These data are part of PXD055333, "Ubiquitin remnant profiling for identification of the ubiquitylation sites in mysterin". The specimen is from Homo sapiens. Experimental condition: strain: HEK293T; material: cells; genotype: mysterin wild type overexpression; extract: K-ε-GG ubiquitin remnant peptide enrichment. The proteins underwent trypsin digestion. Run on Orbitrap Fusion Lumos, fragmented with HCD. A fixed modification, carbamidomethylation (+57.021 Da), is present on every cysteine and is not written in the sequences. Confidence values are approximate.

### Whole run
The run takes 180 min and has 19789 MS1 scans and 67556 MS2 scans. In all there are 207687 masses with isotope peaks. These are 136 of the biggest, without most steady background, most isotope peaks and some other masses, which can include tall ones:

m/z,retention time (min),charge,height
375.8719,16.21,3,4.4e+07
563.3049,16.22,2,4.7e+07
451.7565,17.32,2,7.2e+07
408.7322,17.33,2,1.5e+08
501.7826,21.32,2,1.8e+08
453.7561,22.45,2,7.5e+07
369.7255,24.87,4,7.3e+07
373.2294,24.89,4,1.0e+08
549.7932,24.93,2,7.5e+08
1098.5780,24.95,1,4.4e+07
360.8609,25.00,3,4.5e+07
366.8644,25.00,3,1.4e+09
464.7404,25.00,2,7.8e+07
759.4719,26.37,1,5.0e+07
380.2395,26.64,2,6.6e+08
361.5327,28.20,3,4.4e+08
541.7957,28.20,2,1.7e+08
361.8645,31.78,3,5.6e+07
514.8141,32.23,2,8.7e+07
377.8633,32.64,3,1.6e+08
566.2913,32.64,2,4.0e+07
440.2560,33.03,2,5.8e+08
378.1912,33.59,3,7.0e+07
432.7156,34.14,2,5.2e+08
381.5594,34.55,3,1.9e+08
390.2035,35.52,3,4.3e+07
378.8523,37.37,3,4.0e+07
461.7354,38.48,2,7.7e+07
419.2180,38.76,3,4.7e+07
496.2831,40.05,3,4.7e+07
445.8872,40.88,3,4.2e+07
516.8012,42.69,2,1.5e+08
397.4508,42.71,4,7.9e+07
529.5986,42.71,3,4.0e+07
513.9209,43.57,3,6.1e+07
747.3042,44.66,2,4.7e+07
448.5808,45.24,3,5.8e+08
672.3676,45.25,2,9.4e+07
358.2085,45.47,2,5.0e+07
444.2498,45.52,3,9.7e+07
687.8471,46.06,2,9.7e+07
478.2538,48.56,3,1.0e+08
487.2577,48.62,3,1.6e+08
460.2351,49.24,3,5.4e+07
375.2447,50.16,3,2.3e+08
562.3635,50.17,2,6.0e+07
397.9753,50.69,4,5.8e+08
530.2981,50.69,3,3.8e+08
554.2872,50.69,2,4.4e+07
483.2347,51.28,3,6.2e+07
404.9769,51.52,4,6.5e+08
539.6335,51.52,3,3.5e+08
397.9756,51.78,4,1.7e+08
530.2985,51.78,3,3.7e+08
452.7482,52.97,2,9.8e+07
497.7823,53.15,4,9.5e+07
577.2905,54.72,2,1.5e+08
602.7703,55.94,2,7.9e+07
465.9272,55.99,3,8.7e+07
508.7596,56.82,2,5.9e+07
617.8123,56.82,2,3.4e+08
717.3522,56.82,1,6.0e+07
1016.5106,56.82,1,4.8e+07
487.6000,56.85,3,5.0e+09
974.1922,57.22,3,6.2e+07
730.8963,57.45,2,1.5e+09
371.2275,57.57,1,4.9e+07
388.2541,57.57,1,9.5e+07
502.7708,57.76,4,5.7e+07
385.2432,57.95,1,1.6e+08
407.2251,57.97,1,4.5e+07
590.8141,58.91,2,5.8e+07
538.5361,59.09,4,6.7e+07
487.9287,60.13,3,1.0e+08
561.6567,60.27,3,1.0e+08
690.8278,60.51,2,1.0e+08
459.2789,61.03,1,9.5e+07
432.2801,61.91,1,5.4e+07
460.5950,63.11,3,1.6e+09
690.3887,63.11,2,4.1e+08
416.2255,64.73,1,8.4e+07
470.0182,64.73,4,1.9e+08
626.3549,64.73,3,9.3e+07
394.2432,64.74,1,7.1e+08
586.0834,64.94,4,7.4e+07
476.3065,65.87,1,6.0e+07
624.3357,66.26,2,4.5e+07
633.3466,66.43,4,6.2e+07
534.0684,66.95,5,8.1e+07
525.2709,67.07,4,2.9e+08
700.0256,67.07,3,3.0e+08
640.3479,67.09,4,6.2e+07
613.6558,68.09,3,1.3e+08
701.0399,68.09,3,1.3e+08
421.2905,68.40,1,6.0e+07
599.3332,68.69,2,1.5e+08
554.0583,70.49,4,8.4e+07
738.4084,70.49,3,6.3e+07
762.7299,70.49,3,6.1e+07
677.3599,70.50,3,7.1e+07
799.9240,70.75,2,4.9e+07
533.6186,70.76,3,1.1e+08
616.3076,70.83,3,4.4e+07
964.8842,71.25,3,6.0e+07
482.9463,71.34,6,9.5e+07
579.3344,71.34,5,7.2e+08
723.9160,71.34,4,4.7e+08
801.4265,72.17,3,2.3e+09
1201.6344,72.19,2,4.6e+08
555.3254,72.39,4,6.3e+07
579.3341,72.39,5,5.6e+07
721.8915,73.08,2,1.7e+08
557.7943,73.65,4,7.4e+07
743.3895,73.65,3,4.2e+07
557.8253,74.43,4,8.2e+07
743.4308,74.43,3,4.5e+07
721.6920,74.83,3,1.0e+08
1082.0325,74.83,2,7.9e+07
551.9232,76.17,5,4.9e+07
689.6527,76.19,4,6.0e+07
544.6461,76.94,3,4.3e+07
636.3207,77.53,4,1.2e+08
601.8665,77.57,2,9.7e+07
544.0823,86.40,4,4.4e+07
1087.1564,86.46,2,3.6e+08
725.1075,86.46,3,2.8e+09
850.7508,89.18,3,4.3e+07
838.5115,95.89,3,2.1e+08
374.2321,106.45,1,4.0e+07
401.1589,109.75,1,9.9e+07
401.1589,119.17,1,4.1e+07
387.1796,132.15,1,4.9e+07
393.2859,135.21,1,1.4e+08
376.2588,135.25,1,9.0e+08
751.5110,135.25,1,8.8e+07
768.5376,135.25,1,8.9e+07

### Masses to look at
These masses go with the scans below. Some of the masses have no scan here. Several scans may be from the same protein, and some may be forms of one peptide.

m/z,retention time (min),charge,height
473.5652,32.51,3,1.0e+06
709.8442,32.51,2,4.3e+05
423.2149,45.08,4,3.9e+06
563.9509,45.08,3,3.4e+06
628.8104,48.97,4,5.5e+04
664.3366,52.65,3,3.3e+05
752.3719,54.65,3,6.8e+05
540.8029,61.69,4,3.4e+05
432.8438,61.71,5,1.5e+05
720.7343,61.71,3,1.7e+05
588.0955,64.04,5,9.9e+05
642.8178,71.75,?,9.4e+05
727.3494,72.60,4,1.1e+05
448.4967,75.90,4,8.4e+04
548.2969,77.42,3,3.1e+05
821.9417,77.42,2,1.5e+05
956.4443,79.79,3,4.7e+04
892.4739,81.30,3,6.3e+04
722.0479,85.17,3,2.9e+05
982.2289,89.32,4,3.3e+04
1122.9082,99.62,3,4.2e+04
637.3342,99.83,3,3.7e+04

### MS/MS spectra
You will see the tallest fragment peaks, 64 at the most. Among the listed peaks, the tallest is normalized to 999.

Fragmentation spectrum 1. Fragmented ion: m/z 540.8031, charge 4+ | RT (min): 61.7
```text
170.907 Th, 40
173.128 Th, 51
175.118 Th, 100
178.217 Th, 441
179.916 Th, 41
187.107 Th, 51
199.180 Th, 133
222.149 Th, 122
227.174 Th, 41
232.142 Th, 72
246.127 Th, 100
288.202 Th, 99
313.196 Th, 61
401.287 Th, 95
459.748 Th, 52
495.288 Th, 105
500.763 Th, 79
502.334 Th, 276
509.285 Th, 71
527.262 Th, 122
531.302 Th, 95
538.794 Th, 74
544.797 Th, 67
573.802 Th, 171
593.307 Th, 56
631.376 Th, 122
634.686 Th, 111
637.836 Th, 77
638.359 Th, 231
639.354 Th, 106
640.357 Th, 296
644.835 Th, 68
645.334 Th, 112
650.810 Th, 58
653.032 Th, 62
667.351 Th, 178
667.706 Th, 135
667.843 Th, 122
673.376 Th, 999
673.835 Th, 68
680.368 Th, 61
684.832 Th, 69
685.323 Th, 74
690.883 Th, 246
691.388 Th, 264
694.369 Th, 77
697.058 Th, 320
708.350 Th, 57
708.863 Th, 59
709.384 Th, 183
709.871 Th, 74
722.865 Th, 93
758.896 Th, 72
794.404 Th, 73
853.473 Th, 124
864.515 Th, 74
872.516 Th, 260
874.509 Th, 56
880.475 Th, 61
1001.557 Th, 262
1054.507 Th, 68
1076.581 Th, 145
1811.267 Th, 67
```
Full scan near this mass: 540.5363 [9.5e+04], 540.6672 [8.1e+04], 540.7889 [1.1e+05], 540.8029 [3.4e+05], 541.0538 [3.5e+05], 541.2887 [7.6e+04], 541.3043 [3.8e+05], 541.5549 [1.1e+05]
Shortlist:
  AAVGRPLDK(gg)HEGALETLLR: 98%
Annotated peaks:
673.38 → y17(3+)
697.06 → y18(3+)
640.36 → y16(3+)
502.33 → y4
691.39 → y11(2+) 13C
1001.56 → y9
872.52 → y8
690.88 → y11(2+)
199.18 → int(LL-CO)
853.47 → y14(2+)
631.38 → y5
175.12 → y1
288.20 → y2
401.29 → y3
644.84 → b11(2+)
880.48 → b16(2+)
313.20 → int(VGR)
708.86 → b13(2+)
227.17 → int(LL)

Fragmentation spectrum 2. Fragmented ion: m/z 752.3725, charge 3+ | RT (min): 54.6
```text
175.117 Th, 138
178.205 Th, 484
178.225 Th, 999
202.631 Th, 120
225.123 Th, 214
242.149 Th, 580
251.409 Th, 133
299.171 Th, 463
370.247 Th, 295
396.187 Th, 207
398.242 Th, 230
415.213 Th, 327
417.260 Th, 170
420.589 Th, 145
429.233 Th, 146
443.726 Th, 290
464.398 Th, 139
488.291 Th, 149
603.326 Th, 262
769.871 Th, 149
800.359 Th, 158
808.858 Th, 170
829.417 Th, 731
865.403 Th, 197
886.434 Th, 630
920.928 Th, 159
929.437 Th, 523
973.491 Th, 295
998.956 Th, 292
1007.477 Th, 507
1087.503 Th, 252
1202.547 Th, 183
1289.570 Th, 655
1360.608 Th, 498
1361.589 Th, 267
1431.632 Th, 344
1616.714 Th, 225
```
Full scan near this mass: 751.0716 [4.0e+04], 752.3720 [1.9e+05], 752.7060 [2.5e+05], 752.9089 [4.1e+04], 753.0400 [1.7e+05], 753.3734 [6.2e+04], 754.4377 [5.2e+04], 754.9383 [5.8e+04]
Shortlist:
  LQGVGALGQAASDNSGPEDAK(gg)R: 99%
Annotated peaks:
829.42 → y6
1289.57 → y11
886.43 → y7
242.15 → b2
929.44 → y18(2+)
1007.48 → y20(2+)
1360.61 → y12
299.17 → b3
1431.63 → y13
415.21 → y6(2+)
370.25 → a4
998.96 → y20-NH3(2+)
443.73 → y7(2+)
603.33 → y4
1087.50 → y9
398.24 → b4
1616.71 → y15
225.12 → b2-NH3
865.40 → y16(2+)
1202.55 → y10
417.26 → y2
808.86 → y15(2+)
920.93 → y18-NH3(2+)
800.36 → y15-NH3(2+)
488.29 → y3
175.12 → y1

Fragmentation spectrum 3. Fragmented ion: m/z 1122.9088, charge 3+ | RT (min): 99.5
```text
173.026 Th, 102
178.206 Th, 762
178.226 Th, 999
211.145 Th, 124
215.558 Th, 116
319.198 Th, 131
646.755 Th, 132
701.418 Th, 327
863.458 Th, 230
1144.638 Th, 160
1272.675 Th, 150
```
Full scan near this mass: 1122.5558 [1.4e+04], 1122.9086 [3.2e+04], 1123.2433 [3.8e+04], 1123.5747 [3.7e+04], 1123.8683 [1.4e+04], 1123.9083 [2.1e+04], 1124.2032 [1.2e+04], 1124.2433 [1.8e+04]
Shortlist:
  LPPTLCTWLK(gg)AMDPQDLQNTEVPIATTAK: 60%
Annotated peaks:
701.42 → y7
863.46 → y16(2+)
1144.64 → y11
1272.68 → y12
319.20 → y3
211.15 → b2

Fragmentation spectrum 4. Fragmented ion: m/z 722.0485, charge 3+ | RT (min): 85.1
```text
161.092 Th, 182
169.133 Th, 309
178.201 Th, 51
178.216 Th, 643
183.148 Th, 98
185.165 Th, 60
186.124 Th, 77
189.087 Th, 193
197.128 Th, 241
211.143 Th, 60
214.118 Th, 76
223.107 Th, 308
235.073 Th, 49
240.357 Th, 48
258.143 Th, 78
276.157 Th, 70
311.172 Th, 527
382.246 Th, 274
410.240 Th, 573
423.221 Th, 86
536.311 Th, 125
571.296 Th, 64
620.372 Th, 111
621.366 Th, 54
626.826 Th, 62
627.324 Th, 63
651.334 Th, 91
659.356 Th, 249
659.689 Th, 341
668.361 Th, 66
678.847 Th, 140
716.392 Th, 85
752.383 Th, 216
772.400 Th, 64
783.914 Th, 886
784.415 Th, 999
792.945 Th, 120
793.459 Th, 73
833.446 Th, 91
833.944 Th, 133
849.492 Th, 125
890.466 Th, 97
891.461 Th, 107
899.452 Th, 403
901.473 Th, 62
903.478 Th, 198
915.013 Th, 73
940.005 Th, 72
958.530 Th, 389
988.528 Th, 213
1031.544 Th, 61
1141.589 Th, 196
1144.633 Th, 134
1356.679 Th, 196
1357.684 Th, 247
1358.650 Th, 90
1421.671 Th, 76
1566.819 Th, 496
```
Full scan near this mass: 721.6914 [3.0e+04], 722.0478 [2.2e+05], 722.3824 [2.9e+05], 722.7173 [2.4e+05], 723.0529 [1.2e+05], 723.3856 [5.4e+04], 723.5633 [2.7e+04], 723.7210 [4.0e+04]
Shortlist:
  STPVNVPISQK(gg)FTDLFEK: 99%
Annotated peaks:
784.42 → y12(2+) 13C
783.91 → y12(2+)
410.24 → int(PVNV)
311.17 → int(PVN)
1566.82 → y12
899.45 → y7
659.69 → y16(3+) 13C
659.36 → y16(3+)
1357.68 → y10 13C
752.38 → y6
988.53 → y16(2+)
1141.59 → y8
1356.68 → y10
189.09 → b2
161.09 → a2
678.85 → y10(2+)
833.94 → y13(2+) 13C
536.31 → y4
890.47 → y14(2+)
833.45 → y13(2+)
651.33 → y5
423.22 → y3
258.14 → a3
940.01 → y15(2+)
276.16 → y2
571.30 → y8(2+)

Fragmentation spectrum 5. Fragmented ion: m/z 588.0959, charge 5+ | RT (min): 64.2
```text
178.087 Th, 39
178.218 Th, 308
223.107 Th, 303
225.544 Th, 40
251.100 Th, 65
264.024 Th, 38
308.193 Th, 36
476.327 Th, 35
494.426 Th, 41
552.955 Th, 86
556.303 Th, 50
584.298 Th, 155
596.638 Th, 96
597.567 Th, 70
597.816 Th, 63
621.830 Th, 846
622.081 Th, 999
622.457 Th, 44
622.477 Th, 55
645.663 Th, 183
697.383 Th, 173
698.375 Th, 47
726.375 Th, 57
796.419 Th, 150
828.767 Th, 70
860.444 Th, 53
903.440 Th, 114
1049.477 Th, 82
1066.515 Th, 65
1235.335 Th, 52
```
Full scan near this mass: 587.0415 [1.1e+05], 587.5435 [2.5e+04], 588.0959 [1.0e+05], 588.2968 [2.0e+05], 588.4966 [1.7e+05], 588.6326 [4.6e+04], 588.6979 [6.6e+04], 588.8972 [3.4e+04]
Shortlist: unidentified

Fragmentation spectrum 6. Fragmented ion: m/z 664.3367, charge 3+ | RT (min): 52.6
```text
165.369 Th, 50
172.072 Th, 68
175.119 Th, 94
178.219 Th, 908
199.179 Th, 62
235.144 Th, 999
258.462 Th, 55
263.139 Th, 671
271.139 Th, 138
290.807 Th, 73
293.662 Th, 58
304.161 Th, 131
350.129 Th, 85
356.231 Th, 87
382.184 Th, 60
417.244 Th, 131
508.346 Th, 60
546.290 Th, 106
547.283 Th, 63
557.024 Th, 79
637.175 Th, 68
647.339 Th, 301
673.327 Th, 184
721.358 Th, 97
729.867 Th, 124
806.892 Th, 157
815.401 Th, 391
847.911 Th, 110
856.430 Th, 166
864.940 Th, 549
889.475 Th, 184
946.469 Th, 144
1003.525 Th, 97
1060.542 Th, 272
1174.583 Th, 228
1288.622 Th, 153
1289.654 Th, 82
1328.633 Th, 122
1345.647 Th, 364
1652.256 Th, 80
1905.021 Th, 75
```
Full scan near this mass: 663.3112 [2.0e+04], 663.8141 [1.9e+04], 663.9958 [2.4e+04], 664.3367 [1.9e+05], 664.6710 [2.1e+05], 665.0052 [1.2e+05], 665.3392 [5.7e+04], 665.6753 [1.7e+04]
Shortlist:
  VYVGNLGNNGNK(gg)TELER: 99%
Annotated peaks:
235.14 → a2
263.14 → b2
864.94 → y15(2+)
815.40 → y14(2+)
1345.65 → y11
647.34 → y5
1060.54 → y8
1174.58 → y9
673.33 → y11(2+)
889.48 → y6
856.43 → y15-NH3(2+)
806.89 → y14-NH3(2+)
1288.62 → y10
946.47 → y16(2+)
271.14 → int(VGN)
304.16 → y2
417.24 → y3
729.87 → y12(2+)
1328.63 → y11-NH3
546.29 → y4
721.36 → y12-NH3(2+)
1003.53 → y7
175.12 → y1
172.07 → int(GN)

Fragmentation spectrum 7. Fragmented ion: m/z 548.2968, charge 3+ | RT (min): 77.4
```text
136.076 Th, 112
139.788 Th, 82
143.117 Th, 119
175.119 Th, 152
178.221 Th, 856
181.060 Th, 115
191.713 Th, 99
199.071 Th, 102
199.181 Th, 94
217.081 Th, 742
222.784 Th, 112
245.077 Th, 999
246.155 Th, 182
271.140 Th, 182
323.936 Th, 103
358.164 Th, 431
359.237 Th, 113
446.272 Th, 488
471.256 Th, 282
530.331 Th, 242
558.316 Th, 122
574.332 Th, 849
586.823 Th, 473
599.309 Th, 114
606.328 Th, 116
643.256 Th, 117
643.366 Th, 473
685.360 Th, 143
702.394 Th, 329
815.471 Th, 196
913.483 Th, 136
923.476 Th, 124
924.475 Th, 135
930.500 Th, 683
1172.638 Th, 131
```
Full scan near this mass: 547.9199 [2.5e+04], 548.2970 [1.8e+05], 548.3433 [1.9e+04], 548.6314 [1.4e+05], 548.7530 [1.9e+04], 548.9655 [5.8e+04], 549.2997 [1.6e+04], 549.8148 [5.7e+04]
Shortlist:
  DELLK(gg)DLQQSIAR: 99%
Annotated peaks:
245.08 → b2
574.33 → y5
217.08 → a2
930.50 → y8
446.27 → y4
643.37 → y10(2+)
586.82 → y9(2+)
358.16 → b3
702.39 → y6
471.26 → b7(2+)
815.47 → y7
246.16 → y2
175.12 → y1
685.36 → y6-NH3
913.48 → y8-NH3
924.48 → b7-NH3
1172.64 → y9
923.48 → b7-H2O
599.31 → b9(2+)
359.24 → y3

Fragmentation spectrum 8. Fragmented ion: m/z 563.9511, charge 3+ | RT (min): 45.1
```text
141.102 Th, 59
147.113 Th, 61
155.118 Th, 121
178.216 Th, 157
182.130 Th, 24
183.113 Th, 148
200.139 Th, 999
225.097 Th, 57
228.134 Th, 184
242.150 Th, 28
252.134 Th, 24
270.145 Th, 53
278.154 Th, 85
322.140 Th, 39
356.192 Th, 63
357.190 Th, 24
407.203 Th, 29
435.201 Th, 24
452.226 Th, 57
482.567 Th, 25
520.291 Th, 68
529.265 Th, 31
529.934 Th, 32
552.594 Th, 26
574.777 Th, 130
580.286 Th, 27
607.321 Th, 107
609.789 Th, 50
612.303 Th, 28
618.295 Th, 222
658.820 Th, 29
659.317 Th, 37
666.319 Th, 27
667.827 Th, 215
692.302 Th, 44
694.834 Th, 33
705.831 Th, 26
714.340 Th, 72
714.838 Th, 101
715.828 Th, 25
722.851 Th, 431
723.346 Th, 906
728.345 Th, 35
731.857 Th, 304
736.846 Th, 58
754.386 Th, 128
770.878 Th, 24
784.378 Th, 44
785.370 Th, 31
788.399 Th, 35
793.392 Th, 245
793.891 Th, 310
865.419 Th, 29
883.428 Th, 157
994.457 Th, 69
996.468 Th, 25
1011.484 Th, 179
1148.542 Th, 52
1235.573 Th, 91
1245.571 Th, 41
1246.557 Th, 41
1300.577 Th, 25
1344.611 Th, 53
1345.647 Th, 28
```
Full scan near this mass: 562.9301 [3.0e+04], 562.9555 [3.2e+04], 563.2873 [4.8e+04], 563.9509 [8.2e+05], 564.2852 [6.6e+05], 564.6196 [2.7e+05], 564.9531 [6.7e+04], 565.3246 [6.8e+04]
Shortlist:
  NIQVSHQEFSK(gg)MK: 99%
Annotated peaks:
200.14 → a2
723.35 → y11-NH3(2+)
722.85 → y11-H2O(2+)
731.86 → y11(2+)
618.30 → y9(2+)
667.83 → y10(2+)
228.13 → b2
1011.48 → y7
883.43 → y6
574.78 → y8(2+)
754.39 → y5
607.32 → y4
1235.57 → y9
278.15 → y2
994.46 → y7-NH3
520.29 → y3
356.19 → b3
147.11 → y1
452.23 → int(QVSH)
225.10 → int(SH)
1148.54 → y8
609.79 → y9-NH3(2+)
659.32 → y10-NH3(2+)
788.40 → y12(2+)
658.82 → y10-H2O(2+)
865.42 → y6-H2O
242.15 → int(IQ)
252.13 → y3-NH3(2+)

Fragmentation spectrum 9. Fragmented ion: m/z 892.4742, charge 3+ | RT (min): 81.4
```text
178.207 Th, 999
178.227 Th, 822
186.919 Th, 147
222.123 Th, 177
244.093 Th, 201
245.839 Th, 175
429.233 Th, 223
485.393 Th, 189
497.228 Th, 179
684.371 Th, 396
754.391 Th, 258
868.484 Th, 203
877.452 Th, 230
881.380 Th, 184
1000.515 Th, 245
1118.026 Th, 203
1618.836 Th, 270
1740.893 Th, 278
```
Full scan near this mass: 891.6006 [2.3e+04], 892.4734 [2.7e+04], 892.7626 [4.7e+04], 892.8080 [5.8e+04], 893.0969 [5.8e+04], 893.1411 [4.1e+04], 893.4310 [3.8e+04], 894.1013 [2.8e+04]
Shortlist:
  DTIVLLCK(gg)PEPELNAAIPSANPAK: 60%
Annotated peaks:
684.37 → y7
1618.84 → y16
429.23 → b4
868.48 → y9

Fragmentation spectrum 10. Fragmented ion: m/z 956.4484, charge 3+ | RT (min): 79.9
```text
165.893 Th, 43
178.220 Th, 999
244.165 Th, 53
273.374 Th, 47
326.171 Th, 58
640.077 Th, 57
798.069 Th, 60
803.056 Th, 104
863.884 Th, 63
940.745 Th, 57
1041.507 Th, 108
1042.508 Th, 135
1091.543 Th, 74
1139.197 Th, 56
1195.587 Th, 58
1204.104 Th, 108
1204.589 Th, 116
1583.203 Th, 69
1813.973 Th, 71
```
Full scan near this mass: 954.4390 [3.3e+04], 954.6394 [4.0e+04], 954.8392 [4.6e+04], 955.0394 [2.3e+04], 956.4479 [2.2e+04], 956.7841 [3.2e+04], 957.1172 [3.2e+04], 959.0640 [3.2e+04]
Shortlist:
  (pyro)-QDFSPEVLK(gg)LANEERDAENPDEPK: 60%
Annotated peaks:
1041.51 → y17(2+)
1204.10 → y20(2+)
863.88 → y15(2+)
1195.59 → y20-NH3(2+)
244.17 → y2

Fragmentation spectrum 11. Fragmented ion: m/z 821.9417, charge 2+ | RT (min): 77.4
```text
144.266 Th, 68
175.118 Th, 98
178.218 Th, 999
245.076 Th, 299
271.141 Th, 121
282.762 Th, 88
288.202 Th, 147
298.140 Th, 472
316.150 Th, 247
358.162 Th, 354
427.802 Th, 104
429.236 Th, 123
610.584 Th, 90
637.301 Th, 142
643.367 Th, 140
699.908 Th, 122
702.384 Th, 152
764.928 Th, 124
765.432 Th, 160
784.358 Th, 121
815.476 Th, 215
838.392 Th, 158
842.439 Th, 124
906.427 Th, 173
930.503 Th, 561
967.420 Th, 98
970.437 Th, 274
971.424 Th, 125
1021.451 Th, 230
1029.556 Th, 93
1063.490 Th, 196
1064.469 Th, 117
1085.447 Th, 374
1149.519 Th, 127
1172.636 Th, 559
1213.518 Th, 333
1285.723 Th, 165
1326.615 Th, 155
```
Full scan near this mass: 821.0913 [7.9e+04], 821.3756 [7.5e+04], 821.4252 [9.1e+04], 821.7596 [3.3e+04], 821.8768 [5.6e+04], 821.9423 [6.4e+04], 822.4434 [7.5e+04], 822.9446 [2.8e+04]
Same neutral mass as scan 7, at another charge and at about the same time. The peaks in common include scan 7's b2, b3, y1, y6, y7, y8, y9 and y10(2+).
Shortlist:
  DELLK(gg)DLQQSIAR: 99%
Annotated peaks:
930.50 → y8
1172.64 → y9
358.16 → b3
245.08 → b2
815.48 → y7
1285.72 → y10
702.38 → y6
643.37 → y10(2+)
699.91 → y11(2+)
175.12 → y1

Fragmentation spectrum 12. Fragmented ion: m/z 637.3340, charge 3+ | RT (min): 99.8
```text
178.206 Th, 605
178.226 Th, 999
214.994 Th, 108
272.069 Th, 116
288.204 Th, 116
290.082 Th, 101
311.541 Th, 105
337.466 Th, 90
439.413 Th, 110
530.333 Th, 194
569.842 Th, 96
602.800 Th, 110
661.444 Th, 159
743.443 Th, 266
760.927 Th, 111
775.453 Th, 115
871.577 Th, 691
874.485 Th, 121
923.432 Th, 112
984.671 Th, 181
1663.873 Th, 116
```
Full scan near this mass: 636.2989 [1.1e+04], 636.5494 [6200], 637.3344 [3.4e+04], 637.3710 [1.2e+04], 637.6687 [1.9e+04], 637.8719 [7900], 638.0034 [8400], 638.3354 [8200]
Shortlist:
  GYK(gg)SIMELMNVLELR: 90%
Annotated peaks:
743.44 → y6
530.33 → y4
874.49 → y7
288.20 → y2
923.43 → b7

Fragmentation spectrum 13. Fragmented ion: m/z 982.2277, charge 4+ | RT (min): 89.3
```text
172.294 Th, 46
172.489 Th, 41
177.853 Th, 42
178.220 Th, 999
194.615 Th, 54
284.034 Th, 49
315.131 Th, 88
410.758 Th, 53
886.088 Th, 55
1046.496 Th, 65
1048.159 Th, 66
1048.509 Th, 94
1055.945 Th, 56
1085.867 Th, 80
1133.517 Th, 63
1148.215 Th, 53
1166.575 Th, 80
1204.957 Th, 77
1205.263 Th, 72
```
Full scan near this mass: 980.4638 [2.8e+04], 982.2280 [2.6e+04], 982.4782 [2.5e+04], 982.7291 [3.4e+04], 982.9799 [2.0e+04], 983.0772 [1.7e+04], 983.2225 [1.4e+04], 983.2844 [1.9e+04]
Shortlist:
  DAQIGWIQTVEDLHERVPEK(gg)ADFSPFGNSQGPSR via the M+1 peak: 60%
Annotated peaks:
315.13 → b3
1166.58 → y30(3+)
1046.50 → y10
1133.52 → y11

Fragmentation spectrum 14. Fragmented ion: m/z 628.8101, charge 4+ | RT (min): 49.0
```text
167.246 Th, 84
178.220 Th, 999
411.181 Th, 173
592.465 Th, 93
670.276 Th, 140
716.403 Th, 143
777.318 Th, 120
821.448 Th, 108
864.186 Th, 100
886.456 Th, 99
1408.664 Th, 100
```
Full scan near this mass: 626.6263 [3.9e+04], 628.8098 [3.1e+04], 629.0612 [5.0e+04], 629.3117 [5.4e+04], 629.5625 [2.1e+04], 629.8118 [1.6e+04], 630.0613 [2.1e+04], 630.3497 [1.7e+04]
Shortlist:
  HCIMQANAEYHQSILAK(gg)QQK: 55%
Annotated peaks:
411.18 → b3
716.40 → y5
670.28 → b5
777.32 → b13-NH3(2+)
886.46 → y14(2+)

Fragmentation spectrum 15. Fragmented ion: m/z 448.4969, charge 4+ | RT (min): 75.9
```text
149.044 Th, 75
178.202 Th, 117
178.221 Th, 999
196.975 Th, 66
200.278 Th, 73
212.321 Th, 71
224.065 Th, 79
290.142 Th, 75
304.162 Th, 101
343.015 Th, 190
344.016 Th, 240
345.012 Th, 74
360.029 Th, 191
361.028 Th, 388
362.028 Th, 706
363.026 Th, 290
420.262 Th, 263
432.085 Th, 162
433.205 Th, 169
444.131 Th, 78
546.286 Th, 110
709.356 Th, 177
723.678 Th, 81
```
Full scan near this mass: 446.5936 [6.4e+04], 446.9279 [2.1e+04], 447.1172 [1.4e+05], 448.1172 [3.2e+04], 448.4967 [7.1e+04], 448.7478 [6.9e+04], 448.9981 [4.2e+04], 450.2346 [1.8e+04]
Shortlist:
  EK(gg)INELLKYIEER: 60%
  EKINELLK(gg)YIEER: 30%
Annotated peaks, taking the likeliest candidate:
709.36 → y5
433.21 → y3
546.29 → y4
304.16 → y2

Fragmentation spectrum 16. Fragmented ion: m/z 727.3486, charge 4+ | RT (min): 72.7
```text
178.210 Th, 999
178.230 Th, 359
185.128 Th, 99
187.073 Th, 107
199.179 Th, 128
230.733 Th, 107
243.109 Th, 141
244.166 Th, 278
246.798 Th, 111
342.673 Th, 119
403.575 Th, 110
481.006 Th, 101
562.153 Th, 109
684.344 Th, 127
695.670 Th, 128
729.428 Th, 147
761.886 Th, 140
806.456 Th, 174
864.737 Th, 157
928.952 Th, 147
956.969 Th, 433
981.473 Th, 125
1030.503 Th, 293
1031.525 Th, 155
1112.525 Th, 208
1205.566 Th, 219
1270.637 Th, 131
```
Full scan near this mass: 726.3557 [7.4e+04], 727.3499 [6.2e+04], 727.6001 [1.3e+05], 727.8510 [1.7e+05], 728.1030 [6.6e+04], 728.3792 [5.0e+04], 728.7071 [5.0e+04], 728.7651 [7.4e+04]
Shortlist:
  LANQAADYFGDAFK(gg)QCQYKDTLPK: 55%
  LANQAADYFGDAFKQCQYK(gg)DTLPK: 30%
Annotated peaks, taking the likeliest candidate:
956.97 → y15(2+)
1030.50 → y16(2+)
244.17 → y2
761.89 → y11(2+)
185.13 → b2

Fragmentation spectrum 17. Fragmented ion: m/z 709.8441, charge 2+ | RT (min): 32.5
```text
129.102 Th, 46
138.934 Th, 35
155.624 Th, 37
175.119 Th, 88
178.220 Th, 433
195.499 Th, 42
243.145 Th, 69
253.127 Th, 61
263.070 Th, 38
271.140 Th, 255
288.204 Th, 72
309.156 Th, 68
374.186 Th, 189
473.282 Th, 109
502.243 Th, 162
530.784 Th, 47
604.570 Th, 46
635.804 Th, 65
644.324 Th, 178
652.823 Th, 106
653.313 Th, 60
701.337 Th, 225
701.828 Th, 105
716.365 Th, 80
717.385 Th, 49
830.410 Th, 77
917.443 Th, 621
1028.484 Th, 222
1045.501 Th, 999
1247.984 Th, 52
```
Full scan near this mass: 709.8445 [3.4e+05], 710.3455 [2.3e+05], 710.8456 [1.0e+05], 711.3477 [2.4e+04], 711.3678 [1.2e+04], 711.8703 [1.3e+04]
Shortlist:
  MK(gg)QSNNEANLR: 99%
Annotated peaks:
1045.50 → y9
917.44 → y8
701.34 → parent-NH3(2+)
1028.48 → y9-NH3
374.19 → b2
644.32 → y10(2+)
502.24 → b3
473.28 → y4
175.12 → y1
716.37 → y6
830.41 → y7
288.20 → y2
635.80 → y10-NH3(2+)

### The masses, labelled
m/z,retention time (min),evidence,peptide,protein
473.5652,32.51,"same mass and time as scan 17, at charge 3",MK(gg)QSNNEANLR,PDCD6IP
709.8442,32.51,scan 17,MK(gg)QSNNEANLR,PDCD6IP
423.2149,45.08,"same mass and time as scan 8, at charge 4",NIQVSHQEFSK(gg)MK,PDCD6IP
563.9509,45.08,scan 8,NIQVSHQEFSK(gg)MK,PDCD6IP
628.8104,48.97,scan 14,HCIMQANAEYHQSILAK(gg)QQK (uncertain),"PDCD6IP, if the peptide is right"
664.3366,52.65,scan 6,VYVGNLGNNGNK(gg)TELER,SRSF3
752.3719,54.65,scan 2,LQGVGALGQAASDNSGPEDAK(gg)R,NOMO2 (or a close relative)
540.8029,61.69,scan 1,AAVGRPLDK(gg)HEGALETLLR,PDCD6IP
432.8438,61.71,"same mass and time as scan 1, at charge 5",AAVGRPLDK(gg)HEGALETLLR,PDCD6IP
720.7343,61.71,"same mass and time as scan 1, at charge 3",AAVGRPLDK(gg)HEGALETLLR,PDCD6IP
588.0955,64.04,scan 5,no label,-
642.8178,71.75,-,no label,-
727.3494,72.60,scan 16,LANQAADYFGDAFK(gg)QCQYKDTLPK (site uncertain),PDCD6IP
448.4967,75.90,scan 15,EK(gg)INELLKYIEER (site uncertain),SMC3
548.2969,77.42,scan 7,DELLK(gg)DLQQSIAR,PDCD6IP
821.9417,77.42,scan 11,DELLK(gg)DLQQSIAR,PDCD6IP
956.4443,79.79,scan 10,(pyro)-QDFSPEVLK(gg)LANEERDAENPDEPK (uncertain),"RAB3GAP2, if the peptide is right"
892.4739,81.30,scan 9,DTIVLLCK(gg)PEPELNAAIPSANPAK (uncertain),"PDCD6IP, if the peptide is right"
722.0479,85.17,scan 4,STPVNVPISQK(gg)FTDLFEK,PDCD6IP
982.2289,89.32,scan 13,DAQIGWIQTVEDLHERVPEK(gg)ADFSPFGNSQGPSR via the M+1 peak (uncertain),"RAB3GAP2, if the peptide is right"
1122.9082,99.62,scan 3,LPPTLCTWLK(gg)AMDPQDLQNTEVPIATTAK (uncertain),"RAB3GAP2, if the peptide is right"
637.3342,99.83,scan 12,GYK(gg)SIMELMNVLELR,SMC3

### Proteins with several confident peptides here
- Scans 1, 4, 7, 8, 11, 16 and 17: 6 peptides of Programmed cell death 6-interacting protein (PDCD6IP, Q8WUM4). These scans cover residues 52-70, 216-239, 340-357, 628-649 and 703-715 of its 868 residues. Scans 9 and 14 may belong here too.
- Scans 12 and 15: 2 peptides of Structural maintenance of chromosomes protein 3 (SMC3, Q9UQE7). These scans cover residues 187-199 and 1010-1024 of its 1217 residues.